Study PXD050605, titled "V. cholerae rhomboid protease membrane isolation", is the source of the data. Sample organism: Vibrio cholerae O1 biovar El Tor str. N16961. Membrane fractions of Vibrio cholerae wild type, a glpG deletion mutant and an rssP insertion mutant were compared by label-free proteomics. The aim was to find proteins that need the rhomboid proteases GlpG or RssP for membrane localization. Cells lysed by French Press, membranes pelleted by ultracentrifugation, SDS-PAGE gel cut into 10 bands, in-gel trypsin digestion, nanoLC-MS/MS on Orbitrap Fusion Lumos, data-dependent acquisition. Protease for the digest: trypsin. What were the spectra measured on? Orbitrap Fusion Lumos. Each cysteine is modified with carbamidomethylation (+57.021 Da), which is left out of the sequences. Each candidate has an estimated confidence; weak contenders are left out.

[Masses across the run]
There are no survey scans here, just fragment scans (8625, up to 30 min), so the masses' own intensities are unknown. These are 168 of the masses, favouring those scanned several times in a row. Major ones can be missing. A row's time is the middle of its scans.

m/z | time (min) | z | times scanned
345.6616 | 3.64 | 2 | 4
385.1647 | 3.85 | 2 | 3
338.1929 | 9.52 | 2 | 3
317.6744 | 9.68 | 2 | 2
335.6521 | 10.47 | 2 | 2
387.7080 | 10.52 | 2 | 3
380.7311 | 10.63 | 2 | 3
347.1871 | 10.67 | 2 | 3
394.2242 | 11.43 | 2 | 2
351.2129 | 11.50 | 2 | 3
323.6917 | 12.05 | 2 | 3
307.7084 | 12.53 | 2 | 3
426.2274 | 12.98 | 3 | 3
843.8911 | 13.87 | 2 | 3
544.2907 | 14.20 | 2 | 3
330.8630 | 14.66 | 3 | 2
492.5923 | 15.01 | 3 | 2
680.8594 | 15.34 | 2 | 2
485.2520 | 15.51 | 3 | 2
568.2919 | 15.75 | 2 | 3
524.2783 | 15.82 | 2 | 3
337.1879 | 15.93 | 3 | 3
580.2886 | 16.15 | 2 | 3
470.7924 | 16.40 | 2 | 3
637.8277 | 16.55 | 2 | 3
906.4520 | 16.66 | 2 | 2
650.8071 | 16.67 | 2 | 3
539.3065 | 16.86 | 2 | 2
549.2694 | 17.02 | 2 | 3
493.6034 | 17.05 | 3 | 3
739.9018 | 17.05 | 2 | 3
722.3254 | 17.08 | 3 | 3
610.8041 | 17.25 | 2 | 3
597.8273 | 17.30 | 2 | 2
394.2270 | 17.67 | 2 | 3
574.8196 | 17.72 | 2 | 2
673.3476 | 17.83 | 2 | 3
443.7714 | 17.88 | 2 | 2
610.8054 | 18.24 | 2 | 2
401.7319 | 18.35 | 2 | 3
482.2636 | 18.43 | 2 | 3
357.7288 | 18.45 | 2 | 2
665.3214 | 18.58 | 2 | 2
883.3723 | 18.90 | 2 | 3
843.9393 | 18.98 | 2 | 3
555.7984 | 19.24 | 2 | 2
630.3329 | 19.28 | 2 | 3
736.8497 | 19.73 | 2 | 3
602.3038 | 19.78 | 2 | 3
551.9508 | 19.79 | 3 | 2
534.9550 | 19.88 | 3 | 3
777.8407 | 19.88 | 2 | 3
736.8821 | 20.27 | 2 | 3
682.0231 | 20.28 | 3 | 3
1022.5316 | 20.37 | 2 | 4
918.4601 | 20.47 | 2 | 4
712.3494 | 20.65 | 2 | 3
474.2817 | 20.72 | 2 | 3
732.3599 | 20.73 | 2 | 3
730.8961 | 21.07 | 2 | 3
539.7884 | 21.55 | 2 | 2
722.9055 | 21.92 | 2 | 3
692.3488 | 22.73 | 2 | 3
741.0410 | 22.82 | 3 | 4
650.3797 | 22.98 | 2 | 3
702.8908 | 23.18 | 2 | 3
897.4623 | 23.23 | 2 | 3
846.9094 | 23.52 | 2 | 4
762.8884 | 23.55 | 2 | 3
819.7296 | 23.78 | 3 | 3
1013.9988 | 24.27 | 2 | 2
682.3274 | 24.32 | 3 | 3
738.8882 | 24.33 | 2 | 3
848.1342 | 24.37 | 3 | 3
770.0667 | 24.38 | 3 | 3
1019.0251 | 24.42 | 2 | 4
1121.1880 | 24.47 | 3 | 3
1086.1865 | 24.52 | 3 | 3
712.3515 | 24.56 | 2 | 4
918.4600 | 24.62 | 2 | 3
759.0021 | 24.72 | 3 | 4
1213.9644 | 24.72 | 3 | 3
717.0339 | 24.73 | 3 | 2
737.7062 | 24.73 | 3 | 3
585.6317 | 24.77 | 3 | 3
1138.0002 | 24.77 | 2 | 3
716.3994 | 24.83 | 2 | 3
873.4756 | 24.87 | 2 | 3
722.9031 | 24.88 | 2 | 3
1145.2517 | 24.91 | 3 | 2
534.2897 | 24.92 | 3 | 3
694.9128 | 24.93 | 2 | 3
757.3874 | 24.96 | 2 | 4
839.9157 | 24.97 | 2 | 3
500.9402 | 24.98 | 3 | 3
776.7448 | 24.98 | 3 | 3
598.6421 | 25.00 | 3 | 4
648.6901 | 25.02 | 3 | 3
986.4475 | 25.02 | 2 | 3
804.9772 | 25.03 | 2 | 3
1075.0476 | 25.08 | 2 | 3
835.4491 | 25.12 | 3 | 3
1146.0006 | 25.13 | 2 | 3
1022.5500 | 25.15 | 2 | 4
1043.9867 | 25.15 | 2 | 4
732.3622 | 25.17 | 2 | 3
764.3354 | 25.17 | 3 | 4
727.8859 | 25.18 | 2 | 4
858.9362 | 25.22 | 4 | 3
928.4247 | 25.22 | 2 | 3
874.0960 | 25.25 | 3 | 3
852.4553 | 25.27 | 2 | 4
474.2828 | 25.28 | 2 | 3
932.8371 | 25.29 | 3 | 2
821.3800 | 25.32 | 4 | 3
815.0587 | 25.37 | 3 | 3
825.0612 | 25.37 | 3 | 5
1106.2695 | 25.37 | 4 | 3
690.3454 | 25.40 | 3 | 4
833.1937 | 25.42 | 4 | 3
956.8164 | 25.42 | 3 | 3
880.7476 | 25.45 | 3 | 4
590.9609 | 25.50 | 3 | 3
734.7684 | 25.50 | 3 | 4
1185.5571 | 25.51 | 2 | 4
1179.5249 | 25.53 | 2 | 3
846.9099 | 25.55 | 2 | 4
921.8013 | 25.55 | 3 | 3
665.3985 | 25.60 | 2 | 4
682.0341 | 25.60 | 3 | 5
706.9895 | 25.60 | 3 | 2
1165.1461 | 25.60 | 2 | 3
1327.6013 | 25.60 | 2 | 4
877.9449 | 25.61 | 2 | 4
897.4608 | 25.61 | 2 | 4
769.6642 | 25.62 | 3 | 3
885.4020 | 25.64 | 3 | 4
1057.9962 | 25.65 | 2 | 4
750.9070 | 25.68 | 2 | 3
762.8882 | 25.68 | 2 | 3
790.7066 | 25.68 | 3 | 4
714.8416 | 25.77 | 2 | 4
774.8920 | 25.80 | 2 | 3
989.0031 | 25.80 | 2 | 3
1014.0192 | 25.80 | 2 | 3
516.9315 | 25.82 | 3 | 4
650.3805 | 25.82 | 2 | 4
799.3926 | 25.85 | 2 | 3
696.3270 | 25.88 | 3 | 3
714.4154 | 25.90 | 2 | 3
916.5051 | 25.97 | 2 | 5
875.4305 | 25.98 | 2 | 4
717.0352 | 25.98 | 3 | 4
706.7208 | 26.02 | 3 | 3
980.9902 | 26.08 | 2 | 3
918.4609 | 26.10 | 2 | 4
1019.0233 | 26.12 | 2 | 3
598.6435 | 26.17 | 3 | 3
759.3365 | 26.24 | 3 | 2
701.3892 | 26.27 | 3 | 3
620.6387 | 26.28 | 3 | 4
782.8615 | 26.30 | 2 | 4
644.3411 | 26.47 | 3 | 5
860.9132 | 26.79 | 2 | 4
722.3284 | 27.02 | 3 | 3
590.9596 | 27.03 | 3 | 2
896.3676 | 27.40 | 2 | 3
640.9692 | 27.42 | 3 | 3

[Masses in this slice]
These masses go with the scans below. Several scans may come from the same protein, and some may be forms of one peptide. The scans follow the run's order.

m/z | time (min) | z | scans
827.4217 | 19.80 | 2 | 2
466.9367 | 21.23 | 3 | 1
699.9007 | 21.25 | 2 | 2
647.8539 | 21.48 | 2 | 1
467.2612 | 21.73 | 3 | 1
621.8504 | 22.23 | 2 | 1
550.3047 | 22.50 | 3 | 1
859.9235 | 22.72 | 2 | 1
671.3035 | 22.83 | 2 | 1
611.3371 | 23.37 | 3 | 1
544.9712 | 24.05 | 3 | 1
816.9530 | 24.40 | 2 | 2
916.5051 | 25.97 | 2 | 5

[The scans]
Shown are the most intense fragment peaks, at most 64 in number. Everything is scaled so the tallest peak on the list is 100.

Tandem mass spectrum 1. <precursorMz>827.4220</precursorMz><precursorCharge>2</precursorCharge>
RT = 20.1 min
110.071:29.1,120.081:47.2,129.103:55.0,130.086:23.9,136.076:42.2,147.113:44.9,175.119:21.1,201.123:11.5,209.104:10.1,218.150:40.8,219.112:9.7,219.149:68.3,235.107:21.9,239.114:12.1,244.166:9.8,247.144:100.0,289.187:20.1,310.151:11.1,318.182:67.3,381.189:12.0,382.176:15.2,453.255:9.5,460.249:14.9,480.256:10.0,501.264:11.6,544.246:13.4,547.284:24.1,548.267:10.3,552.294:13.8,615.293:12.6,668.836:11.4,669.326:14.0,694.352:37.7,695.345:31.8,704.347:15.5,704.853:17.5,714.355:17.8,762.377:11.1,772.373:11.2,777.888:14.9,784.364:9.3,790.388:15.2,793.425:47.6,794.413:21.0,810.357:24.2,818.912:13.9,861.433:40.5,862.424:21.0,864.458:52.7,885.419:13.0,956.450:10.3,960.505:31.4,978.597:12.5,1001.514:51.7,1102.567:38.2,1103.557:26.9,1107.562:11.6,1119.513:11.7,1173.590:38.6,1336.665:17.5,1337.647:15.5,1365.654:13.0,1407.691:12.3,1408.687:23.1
Ion assignments: 147.113 is y1 | 218.150 is y2 | 289.187 is y3 | 460.249 is y5 | 547.284 is y6 | 694.352 is y7 | 793.425 is y8 | 864.458 is y9 | 1001.514 is y10 | 501.264 is y10++ | 1102.567 is y11 | 1173.590 is y12 | 1336.665 is y13 | 668.836 is y13++ | 1407.691 is y14 | 704.347 is y14++ | 777.888 is y15++ | 247.144 is b2 | 318.182 is b3 | 790.388 is b7 | 861.433 is b8 | 1107.562 is b10 | 1365.654 is b13 | 129.103 is y1-H2O | 130.086 is y1-NH3 | 201.123 is y2-NH3 | 695.345 is y14-H2O++ | 772.373 is b7-H2O | 219.149 is a2 | 818.912 is p-NH3++ | 209.104 is internal HA | 219.112 is internal FA | 235.107 is internal AY | 239.114 is internal TH | 310.151 is internal ATH | 381.189 is internal ATHA | 382.176 is internal FAY | 110.071 is imm(H) | 120.081 is imm(F) | 136.076 is imm(Y) | 704.853 is y14++ 13C
Rank 1: VFAYATHAVFSGNAAK (confidence 0.99)
From: Ribose-phosphate pyrophosphokinase (prs, Q9KQ22)

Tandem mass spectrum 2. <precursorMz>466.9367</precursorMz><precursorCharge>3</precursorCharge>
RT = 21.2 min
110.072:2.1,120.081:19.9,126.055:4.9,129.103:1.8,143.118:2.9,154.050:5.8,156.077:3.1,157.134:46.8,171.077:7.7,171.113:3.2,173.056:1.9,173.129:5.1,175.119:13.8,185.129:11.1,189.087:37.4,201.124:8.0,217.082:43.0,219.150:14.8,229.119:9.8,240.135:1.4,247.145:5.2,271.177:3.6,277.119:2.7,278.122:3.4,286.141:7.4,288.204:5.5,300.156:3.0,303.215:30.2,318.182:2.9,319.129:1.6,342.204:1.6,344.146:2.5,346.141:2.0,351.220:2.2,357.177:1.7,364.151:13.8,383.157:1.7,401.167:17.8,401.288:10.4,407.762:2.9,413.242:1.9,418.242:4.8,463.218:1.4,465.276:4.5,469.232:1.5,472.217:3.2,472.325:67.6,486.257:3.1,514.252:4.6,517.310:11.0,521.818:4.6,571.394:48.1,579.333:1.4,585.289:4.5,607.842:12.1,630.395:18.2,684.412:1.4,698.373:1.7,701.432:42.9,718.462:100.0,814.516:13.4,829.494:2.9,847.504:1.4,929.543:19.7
Ion assignments: 175.119 is y1 | 303.215 is y2 | 418.242 is y3 | 517.310 is y4 | 630.395 is y5 | 701.432 is y6 | 351.220 is y6++ | 814.516 is y7 | 407.762 is y7++ | 929.543 is y8 | 465.276 is y8++ | 521.818 is y9++ | 579.333 is y10++ | 607.842 is y11++ | 185.129 is b2 | 357.177 is b4 | 585.289 is b6 | 698.373 is b7 | 684.412 is y6-NH3 | 157.134 is a2 | 286.141 is internal LGD | 300.156 is internal DIA | 342.204 is internal IDI | 344.146 is internal DID | 401.167 is internal GDID | 413.242 is internal IDIA
Rank 1: ALGDIDIAIVDKR (confidence 0.99)
From: Ribose-phosphate pyrophosphokinase (prs, Q9KQ22)
Likely co-fragmented peptide: SEFVAILR (2+), giving 217.082 is b2 | 288.204 is y2 | 364.151 is b3 | 401.288 is y3 | 463.218 is b4 | 472.325 is y4 | 571.394 is y5 | 718.462 is y6 | 847.504 is y7

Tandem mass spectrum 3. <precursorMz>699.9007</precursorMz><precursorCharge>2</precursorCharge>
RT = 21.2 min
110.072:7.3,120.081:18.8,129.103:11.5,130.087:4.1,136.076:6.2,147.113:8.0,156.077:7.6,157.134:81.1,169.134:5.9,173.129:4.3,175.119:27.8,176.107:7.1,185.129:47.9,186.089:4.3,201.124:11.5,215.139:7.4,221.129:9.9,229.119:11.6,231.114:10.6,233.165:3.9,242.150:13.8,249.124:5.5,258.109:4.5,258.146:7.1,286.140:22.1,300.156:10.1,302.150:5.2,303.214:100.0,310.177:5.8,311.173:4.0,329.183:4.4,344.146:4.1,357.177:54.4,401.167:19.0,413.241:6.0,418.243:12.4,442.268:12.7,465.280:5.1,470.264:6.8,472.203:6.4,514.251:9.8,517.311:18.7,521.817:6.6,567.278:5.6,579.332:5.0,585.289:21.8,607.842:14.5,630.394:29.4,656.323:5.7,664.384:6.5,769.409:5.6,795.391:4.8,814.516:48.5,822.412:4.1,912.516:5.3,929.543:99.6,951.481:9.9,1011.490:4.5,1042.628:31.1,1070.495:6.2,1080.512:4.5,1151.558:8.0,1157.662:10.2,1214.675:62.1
Same neutral mass as scan 2, at another charge and at about the same time. Shared peaks include that scan's y4, y5, y7, y8, y8++, y9++, y10++ and y11++.
Ion assignments: 175.119 is y1 | 303.214 is y2 | 418.243 is y3 | 517.311 is y4 | 630.394 is y5 | 814.516 is y7 | 929.543 is y8 | 465.280 is y8++ | 1042.628 is y9 | 521.817 is y9++ | 1157.662 is y10 | 579.332 is y10++ | 1214.675 is y11 | 607.842 is y11++ | 664.384 is y12++ | 185.129 is b2 | 242.150 is b3 | 357.177 is b4 | 470.264 is b5 | 585.289 is b6 | 769.409 is b8 | 912.516 is y8-NH3 | 567.278 is b6-H2O | 157.134 is a2 | 329.183 is a4 | 442.268 is a5 | 201.124 is internal DI-CO | 229.119 is internal DI | 286.140 is internal LGD | 300.156 is internal DIA | 344.146 is internal DID | 401.167 is internal GDID | 413.241 is internal IDIA
Rank 1: ALGDIDIAIVDKR (confidence 0.99)
From: Ribose-phosphate pyrophosphokinase (prs, Q9KQ22)

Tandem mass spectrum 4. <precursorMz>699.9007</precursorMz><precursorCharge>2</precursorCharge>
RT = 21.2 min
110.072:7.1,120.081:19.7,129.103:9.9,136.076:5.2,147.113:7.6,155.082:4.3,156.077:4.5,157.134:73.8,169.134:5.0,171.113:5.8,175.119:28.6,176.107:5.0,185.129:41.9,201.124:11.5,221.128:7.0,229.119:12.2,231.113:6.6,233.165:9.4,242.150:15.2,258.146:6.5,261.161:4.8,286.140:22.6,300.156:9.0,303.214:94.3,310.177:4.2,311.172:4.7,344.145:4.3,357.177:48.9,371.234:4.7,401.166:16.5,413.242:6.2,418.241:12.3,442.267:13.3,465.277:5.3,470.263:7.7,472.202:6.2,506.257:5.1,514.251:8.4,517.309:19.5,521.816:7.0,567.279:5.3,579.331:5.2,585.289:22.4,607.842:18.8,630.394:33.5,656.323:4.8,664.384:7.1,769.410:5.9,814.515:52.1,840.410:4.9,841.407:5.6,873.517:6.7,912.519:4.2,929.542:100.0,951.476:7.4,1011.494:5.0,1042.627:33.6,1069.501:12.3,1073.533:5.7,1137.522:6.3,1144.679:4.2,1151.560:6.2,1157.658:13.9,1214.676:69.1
Same precursor as scan 3 and at about the same time. Shared peaks include scan 3's y8++, y9, y9++, y10, y10++, y11, y11++ and y12++.
Ion assignments: 175.119 is y1 | 303.214 is y2 | 418.241 is y3 | 517.309 is y4 | 630.394 is y5 | 814.515 is y7 | 929.542 is y8 | 465.277 is y8++ | 1042.627 is y9 | 521.816 is y9++ | 1157.658 is y10 | 579.331 is y10++ | 1214.676 is y11 | 607.842 is y11++ | 664.384 is y12++ | 185.129 is b2 | 242.150 is b3 | 357.177 is b4 | 470.263 is b5 | 585.289 is b6 | 769.410 is b8 | 912.519 is y8-NH3 | 567.279 is b6-H2O | 157.134 is a2 | 442.267 is a5 | 171.113 is internal LG | 201.124 is internal DI-CO | 229.119 is internal DI | 286.140 is internal LGD | 300.156 is internal DIA | 344.145 is internal DID | 401.166 is internal GDID | 413.242 is internal IDIA
Rank 1: ALGDIDIAIVDKR (confidence 0.99)
From: Ribose-phosphate pyrophosphokinase (prs, Q9KQ22)

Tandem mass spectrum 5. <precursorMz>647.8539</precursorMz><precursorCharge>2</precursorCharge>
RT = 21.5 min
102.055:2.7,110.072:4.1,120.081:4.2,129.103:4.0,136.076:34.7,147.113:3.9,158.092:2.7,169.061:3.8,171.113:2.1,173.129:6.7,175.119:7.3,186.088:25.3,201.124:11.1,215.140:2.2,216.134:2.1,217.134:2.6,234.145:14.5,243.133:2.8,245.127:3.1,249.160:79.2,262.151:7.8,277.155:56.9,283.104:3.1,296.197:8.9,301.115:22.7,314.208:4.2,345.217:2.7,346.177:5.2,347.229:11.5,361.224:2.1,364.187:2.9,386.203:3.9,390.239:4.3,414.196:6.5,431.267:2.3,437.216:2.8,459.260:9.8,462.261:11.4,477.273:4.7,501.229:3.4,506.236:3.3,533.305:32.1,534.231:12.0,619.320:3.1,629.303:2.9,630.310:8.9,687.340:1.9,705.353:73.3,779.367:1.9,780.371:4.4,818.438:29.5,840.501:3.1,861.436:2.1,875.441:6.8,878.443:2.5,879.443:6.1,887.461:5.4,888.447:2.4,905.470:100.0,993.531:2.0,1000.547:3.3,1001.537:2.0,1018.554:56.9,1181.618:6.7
Ion assignments: 175.119 is y1 | 262.151 is y2 | 361.224 is y3 | 533.305 is y5 | 705.353 is y7 | 818.438 is y8 | 905.470 is y9 | 1018.554 is y10 | 1181.618 is y11 | 277.155 is b2 | 390.239 is b3 | 477.273 is b4 | 158.092 is y1-NH3 | 245.127 is y2-NH3 | 687.340 is y7-H2O | 887.461 is y9-H2O | 888.447 is y9-NH3 | 1000.547 is y10-H2O | 1001.537 is y10-NH3 | 459.260 is b4-H2O | 249.160 is a2 | 171.113 is internal LG | 173.129 is internal IS-CO | 201.124 is internal IS | 296.197 is internal ISL-H2O | 314.208 is internal ISL | 346.177 is internal YIS-H2O | 364.187 is internal YIS | 136.076 is imm(Y)
Rank 1: LYISLGDATVSR (confidence 0.99)
From: Ribose-phosphate pyrophosphokinase (prs, Q9KQ22)

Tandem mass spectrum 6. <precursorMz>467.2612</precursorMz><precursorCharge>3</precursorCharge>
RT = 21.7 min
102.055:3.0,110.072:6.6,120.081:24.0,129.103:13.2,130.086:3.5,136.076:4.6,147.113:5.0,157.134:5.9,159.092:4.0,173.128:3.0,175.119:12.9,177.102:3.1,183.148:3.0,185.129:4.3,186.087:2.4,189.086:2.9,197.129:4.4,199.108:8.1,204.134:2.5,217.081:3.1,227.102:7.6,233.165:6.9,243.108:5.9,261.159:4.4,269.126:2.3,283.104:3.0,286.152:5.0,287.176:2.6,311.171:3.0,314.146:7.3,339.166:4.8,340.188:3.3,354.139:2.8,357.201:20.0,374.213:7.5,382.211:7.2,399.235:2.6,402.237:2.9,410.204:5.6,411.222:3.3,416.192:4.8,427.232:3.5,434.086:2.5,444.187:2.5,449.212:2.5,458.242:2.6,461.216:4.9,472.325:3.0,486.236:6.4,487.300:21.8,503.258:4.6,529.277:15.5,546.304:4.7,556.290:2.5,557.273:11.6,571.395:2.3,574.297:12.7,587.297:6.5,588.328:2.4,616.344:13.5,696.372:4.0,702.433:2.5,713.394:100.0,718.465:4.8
Ion assignments: 175.119 is y1 | 374.213 is y3 | 487.300 is y4 | 616.344 is y5 | 713.394 is y6 | 357.201 is y6++ | 261.159 is b2 | 503.258 is b5 | 574.297 is b6 | 286.152 is y2-NH3 | 696.372 is y6-NH3 | 486.236 is b5-NH3 | 556.290 is b6-H2O | 557.273 is b6-NH3 | 233.165 is a2 | 546.304 is a6 | 157.134 is internal AI-CO | 185.129 is internal AI | 186.087 is internal NA | 199.108 is internal PE-CO | 227.102 is internal PE | 243.108 is internal AGN | 314.146 is internal AGNA | 340.188 is internal IPE | 411.222 is internal AIPE | 102.055 is imm(E) | 120.081 is imm(F)
Rank 1: LFAGNAIPELAQR (confidence 0.99)
From: Ribose-phosphate pyrophosphokinase (prs, Q9KQ22)

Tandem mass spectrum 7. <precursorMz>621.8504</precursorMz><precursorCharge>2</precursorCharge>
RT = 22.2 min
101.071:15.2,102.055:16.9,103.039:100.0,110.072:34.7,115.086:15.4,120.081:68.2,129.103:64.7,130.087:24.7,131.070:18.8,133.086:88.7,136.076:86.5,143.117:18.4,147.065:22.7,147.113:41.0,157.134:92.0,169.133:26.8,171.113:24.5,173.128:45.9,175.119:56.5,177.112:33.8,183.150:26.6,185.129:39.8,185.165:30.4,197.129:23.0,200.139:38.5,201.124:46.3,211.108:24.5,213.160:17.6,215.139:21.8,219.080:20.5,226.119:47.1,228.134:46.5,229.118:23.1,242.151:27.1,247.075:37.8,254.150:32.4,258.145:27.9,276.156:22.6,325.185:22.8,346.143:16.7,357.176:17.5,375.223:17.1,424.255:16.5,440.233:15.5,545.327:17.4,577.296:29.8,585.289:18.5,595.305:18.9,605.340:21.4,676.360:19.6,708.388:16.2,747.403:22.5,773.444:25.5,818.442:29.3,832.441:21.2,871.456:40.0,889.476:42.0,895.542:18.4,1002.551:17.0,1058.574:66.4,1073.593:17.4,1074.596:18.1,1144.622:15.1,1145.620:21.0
Compared with scan 3, the neutral mass is about 156.10 Da lighter. Recurring here: that scan's b2, b3, b4 and b6. Moved by the same mass: scan 3's y2 to 147.113 (y1 here), y8 to 773.444 (y7 here), y11 to 1058.574 (y10 here).
Ion assignments: 147.113 is y1 | 545.327 is y5 | 773.444 is y7 | 1058.574 is y10 | 185.129 is b2 | 242.151 is b3 | 357.176 is b4 | 585.289 is b6 | 129.103 is y1-H2O | 130.087 is y1-NH3 | 157.134 is a2
Rank 1: ALGDIDIAIVDK (confidence 0.98)
From: Ribose-phosphate pyrophosphokinase (prs, Q9KQ22)
Likely co-fragmented peptide: VQPVTDSVSPQVVAAIAAAVHQHR (4+), giving 175.119 is y1 | 228.134 is b2 | 325.185 is b3 | 424.255 is b4 | 577.296 is y4 | 676.360 is y5 | 747.403 is y6 | 818.442 is y7 | 889.476 is y8 | 1073.593 is y10

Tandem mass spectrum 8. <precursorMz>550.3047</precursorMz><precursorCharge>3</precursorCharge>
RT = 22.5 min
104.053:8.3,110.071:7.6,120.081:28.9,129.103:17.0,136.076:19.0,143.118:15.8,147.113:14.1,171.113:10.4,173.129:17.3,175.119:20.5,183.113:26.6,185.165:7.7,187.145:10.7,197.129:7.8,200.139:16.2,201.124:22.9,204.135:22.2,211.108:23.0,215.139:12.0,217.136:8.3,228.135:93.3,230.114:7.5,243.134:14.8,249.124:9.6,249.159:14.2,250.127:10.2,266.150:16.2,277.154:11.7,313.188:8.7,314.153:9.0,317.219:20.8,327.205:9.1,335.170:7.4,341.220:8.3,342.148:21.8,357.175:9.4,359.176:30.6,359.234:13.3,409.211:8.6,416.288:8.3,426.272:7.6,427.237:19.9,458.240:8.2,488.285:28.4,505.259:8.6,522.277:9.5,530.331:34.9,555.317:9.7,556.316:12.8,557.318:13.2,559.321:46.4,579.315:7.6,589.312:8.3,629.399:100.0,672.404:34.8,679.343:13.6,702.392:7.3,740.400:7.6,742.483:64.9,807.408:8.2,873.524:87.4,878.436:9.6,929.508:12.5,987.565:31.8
Ion assignments: 175.119 is y1 | 488.285 is y4 | 559.321 is y5 | 672.404 is y6 | 201.124 is b2 | 929.508 is y9-CH4SO | 183.113 is b2-H2O | 173.129 is a2 | 104.053 is imm(M)
Rank 1: VTQLTLSSM(+15.99)LAEAIR (confidence 0.90)
From: Ribose-phosphate pyrophosphokinase (prs, Q9KQ22)

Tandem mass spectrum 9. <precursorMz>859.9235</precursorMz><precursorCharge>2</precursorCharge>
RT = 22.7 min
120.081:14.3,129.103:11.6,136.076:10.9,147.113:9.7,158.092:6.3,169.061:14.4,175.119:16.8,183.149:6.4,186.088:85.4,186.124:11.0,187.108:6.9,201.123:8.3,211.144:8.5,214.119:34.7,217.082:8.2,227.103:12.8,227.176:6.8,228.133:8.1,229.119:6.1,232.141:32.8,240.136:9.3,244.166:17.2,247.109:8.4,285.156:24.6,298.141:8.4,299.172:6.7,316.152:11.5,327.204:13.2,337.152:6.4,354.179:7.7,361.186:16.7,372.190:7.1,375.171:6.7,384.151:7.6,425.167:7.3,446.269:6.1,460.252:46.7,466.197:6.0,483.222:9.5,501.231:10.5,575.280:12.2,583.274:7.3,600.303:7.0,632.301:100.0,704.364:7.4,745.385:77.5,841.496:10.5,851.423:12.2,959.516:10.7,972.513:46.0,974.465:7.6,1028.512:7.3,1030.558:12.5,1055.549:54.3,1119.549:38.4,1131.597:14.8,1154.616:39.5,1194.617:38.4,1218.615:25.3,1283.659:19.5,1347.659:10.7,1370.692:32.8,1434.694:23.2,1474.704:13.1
Ion assignments: 175.119 is y1 | 232.141 is y2 | 361.186 is y3 | 460.252 is y4 | 575.280 is y5 | 632.301 is y6 | 745.385 is y7 | 972.513 is y9 | 1119.549 is y10 | 1218.615 is y11 | 1347.659 is y12 | 1434.694 is y13 | 186.088 is b2 | 285.156 is b3 | 372.190 is b4 | 501.231 is b5 | 600.303 is b6 | 974.465 is b9 | 1055.549 is y10-CH4SO | 1154.616 is y11-CH4SO | 1283.659 is y12-CH4SO | 1370.692 is y13-CH4SO | 169.061 is b2-NH3 | 354.179 is b4-H2O | 483.222 is b5-H2O | 583.274 is b6-NH3 | 158.092 is a2 | 186.124 is internal NV-CO | 187.108 is internal VS | 201.123 is internal EV-CO | 214.119 is internal NV | 217.082 is internal SE | 227.176 is internal LI | 228.133 is internal NL | 229.119 is internal EV | 298.141 is internal VSE-H2O | 316.152 is internal VSE | 375.171 is internal M(+15.99)NL
Rank 1: ANVSEVM(+15.99)NLIGDVEGR (confidence 0.99)
From: Ribose-phosphate pyrophosphokinase (prs, Q9KQ22)

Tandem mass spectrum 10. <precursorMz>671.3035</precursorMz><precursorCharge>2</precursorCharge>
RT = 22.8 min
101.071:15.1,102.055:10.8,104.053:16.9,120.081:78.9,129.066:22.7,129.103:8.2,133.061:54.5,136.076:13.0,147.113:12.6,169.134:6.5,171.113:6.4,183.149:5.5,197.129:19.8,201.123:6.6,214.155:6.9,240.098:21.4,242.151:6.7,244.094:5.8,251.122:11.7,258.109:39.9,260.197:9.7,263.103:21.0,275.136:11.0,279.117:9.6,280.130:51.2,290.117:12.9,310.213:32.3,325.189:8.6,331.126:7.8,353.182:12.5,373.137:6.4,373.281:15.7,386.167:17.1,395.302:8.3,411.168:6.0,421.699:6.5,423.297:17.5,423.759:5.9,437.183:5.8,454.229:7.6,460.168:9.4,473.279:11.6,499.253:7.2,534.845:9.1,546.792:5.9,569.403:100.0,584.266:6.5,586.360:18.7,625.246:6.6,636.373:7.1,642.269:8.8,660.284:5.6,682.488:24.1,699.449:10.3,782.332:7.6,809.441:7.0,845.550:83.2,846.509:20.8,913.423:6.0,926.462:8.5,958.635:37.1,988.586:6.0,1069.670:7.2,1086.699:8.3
Ion assignments: 133.061 is y1 | 280.130 is y2 | 411.168 is y3 | 201.123 is b2 | 660.284 is b6 | 263.103 is y2-NH3 | 642.269 is b6-H2O | 913.423 is b9-H2O | 290.117 is internal SAM | 331.126 is internal SNE | 373.137 is internal NEE | 437.183 is internal SAMF | 460.168 is internal SNEE | 102.055 is imm(E) | 104.053 is imm(M) | 120.081 is imm(F)
Rank 1: ISNEESISAMFN (confidence 0.90)
From: Ribose-phosphate pyrophosphokinase (prs, Q9KQ22)

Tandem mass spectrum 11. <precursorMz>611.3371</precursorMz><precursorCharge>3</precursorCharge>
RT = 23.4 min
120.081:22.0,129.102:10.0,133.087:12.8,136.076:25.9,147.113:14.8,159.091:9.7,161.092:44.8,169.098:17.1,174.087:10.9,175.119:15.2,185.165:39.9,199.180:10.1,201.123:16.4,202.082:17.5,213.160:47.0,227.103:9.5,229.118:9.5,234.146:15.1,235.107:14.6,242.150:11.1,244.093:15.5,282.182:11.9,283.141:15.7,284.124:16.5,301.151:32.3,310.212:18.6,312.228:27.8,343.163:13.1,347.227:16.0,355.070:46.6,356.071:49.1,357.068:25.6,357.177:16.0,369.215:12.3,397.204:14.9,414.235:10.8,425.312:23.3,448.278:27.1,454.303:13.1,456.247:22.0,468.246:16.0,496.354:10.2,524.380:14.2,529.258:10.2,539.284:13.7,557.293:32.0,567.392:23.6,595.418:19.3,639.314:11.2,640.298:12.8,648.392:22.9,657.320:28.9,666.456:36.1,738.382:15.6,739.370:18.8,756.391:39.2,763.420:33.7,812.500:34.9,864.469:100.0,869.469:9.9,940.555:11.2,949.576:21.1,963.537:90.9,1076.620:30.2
Ion assignments: 147.113 is y1 | 234.146 is y2 | 347.227 is y3 | 448.278 is y4 | 648.392 is y6 | 763.420 is y7 | 864.469 is y8 | 963.537 is y9 | 1076.620 is y10 | 202.082 is b2 | 301.151 is b3 | 414.235 is b4 | 529.258 is b5 | 657.320 is b6 | 756.391 is b7 | 869.469 is b8 | 129.102 is y1-H2O | 283.141 is b3-H2O | 284.124 is b3-NH3 | 397.204 is b4-NH3 | 639.314 is b6-H2O | 640.298 is b6-NH3 | 738.382 is b7-H2O | 174.087 is a2 | 185.165 is internal VL-CO | 201.123 is internal VT | 213.160 is internal VL | 229.118 is internal LD | 244.093 is internal DQ | 312.228 is internal VIV | 343.163 is internal DQV | 357.177 is internal LDQ | 456.247 is internal VLDQ
Rank 1: NSVLDQVIVTDSITLSK (confidence 0.99)
From: Ribose-phosphate pyrophosphokinase (prs, Q9KQ22)

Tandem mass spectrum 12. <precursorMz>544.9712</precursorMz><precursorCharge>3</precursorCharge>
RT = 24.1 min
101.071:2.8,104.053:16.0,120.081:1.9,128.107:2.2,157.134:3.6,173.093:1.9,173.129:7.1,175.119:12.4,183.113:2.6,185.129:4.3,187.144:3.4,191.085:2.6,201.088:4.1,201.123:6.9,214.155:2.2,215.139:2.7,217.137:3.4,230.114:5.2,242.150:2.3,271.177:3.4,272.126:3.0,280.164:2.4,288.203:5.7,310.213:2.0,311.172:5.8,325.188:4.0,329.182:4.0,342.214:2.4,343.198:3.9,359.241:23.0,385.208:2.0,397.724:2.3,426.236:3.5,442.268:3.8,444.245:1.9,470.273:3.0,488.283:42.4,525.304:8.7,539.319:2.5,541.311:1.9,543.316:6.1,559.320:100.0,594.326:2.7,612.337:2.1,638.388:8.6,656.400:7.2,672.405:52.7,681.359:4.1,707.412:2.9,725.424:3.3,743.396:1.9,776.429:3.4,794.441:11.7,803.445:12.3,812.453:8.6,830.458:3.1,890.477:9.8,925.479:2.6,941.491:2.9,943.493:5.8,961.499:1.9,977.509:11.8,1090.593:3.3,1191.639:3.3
Against scan 8, the neutral mass is about 16.00 Da lighter. Shared peaks include that scan's b2, y1, y4, y5 and y6.
Ion assignments: 175.119 is y1 | 288.203 is y2 | 359.241 is y3 | 488.283 is y4 | 559.320 is y5 | 280.164 is y5++ | 672.405 is y6 | 803.445 is y7 | 890.477 is y8 | 977.509 is y9 | 1090.593 is y10 | 1191.639 is y11 | 201.123 is b2 | 329.182 is b3 | 442.268 is b4 | 543.316 is b5 | 656.400 is b6 | 830.458 is b8 | 961.499 is b9 | 271.177 is y2-NH3 | 342.214 is y3-NH3 | 470.273 is y4-H2O | 541.311 is y5-H2O | 183.113 is b2-H2O | 311.172 is b3-H2O | 525.304 is b5-H2O | 638.388 is b6-H2O | 725.424 is b7-H2O | 812.453 is b8-H2O | 943.493 is b9-H2O | 173.129 is a2 | 157.134 is internal LA-CO | 173.093 is internal AE-CO | 185.129 is internal LA | 187.144 is internal LT-CO | 201.088 is internal AE | 214.155 is internal QL-CO | 215.139 is internal LT | 230.114 is internal TQ | 242.150 is internal QL | 272.126 is internal AEA | 325.188 is internal TQL-H2O | 343.198 is internal TQL | 385.208 is internal LAEA | 444.245 is internal TQLT | 101.071 is imm(Q) | 104.053 is imm(M)
Rank 1: VTQLTLSSMLAEAIR (confidence 0.99)
From: Ribose-phosphate pyrophosphokinase (prs, Q9KQ22)

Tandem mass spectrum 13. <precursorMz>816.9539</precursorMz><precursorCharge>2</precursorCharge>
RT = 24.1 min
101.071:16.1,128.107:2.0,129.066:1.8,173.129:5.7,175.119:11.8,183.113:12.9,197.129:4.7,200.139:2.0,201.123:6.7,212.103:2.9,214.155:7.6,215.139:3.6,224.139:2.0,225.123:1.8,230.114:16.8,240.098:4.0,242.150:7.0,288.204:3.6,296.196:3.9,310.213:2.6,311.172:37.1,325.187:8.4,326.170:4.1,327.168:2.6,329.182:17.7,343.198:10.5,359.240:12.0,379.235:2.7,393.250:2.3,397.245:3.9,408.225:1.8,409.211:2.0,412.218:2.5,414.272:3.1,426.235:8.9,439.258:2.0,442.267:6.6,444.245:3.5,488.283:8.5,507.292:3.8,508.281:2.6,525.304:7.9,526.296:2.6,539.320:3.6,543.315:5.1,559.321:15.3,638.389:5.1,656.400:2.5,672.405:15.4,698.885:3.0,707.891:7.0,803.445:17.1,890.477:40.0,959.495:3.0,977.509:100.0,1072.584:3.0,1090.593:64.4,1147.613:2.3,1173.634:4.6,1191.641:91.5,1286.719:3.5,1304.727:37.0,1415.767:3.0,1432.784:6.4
Same neutral mass as scan 12, in a different charge state and at about the same time. The peaks in common include scan 12's y4, y5, y6, y7, y8, y9, y10 and y11.
Ion assignments: 175.119 is y1 | 288.204 is y2 | 359.240 is y3 | 488.283 is y4 | 559.321 is y5 | 672.405 is y6 | 803.445 is y7 | 890.477 is y8 | 977.509 is y9 | 1090.593 is y10 | 1191.641 is y11 | 1304.727 is y12 | 1432.784 is y13 | 201.123 is b2 | 329.182 is b3 | 442.267 is b4 | 543.315 is b5 | 656.400 is b6 | 959.495 is y9-H2O | 1072.584 is y10-H2O | 1173.634 is y11-H2O | 1286.719 is y12-H2O | 1415.767 is y13-NH3 | 707.891 is y13-H2O++ | 183.113 is b2-H2O | 311.172 is b3-H2O | 525.304 is b5-H2O | 638.389 is b6-H2O | 173.129 is a2 | 414.272 is a4 | 197.129 is internal LT-H2O | 212.103 is internal TQ-H2O | 214.155 is internal QL-CO | 215.139 is internal LT | 230.114 is internal TQ | 242.150 is internal QL | 325.187 is internal TQL-H2O | 343.198 is internal TQL | 444.245 is internal TQLT | 101.071 is imm(Q)
Rank 1: VTQLTLSSMLAEAIR (confidence 0.99)
From: Ribose-phosphate pyrophosphokinase (prs, Q9KQ22)

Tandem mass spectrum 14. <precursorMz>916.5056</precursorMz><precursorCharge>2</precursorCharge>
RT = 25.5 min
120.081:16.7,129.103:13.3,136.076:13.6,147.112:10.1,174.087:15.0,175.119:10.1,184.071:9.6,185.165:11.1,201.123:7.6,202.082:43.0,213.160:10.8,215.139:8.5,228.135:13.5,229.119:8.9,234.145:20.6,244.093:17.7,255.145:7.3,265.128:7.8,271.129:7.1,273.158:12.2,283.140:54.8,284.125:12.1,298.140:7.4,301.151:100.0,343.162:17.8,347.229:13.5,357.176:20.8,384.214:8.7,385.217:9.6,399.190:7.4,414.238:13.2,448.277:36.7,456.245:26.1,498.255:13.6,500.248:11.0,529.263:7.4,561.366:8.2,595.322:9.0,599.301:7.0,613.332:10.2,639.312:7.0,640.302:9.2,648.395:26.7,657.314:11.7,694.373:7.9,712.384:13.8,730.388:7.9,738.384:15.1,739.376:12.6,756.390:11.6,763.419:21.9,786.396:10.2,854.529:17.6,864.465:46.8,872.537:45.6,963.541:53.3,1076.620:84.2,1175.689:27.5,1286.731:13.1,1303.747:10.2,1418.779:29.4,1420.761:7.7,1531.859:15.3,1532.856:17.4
The same neutral mass as scan 11, in a different charge state, but 2 min later. Shared peaks include that scan's y2, y3, y4, y6, y7, y8, y9 and y10.
Ion assignments: 147.112 is y1 | 234.145 is y2 | 347.229 is y3 | 448.277 is y4 | 561.366 is y5 | 648.395 is y6 | 763.419 is y7 | 864.465 is y8 | 963.541 is y9 | 1076.620 is y10 | 1175.689 is y11 | 1303.747 is y12 | 1418.779 is y13 | 1531.859 is y14 | 202.082 is b2 | 301.151 is b3 | 414.238 is b4 | 529.263 is b5 | 756.390 is b7 | 129.103 is y1-H2O | 1286.731 is y12-NH3 | 184.071 is b2-H2O | 283.140 is b3-H2O | 284.125 is b3-NH3 | 639.312 is b6-H2O | 738.384 is b7-H2O | 174.087 is a2 | 273.158 is a3 | 185.165 is internal VL-CO | 201.123 is internal VT | 213.160 is internal VL | 215.139 is internal IT | 228.135 is internal QV | 229.119 is internal LD | 244.093 is internal DQ | 343.162 is internal DQV | 357.176 is internal LDQ | 456.245 is internal VLDQ | 1532.856 is y14 13C
Rank 1: NSVLDQVIVTDSITLSK (confidence 0.99)
From: Ribose-phosphate pyrophosphokinase (prs, Q9KQ22)

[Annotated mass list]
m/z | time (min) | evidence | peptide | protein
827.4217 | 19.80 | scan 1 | VFAYATHAVFSGNAAK | prs
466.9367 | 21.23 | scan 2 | ALGDIDIAIVDKR | prs
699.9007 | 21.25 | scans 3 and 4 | ALGDIDIAIVDKR | prs
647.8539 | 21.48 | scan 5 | LYISLGDATVSR | prs
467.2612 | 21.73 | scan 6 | LFAGNAIPELAQR | prs
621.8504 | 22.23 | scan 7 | ALGDIDIAIVDK | prs
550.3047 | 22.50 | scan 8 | VTQLTLSSM(+15.99)LAEAIR | prs
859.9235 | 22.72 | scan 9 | ANVSEVM(+15.99)NLIGDVEGR | prs
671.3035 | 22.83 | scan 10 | ISNEESISAMFN | prs
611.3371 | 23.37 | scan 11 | NSVLDQVIVTDSITLSK | prs
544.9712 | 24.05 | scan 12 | VTQLTLSSMLAEAIR | prs
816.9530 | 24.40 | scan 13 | VTQLTLSSMLAEAIR | prs
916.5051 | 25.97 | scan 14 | NSVLDQVIVTDSITLSK | prs

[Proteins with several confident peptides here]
- Scans 1, 2, 3, 4, 5, 6, 7, 8, 9, 10, 11, 12, 13 and 14: 9 peptides of Ribose-phosphate pyrophosphokinase (prs, Q9KQ22). These scans cover residues 6-18, 23-34, 183-195, 199-214, 244-259, 263-279, 287-301 and 303-314 of its 314 residues.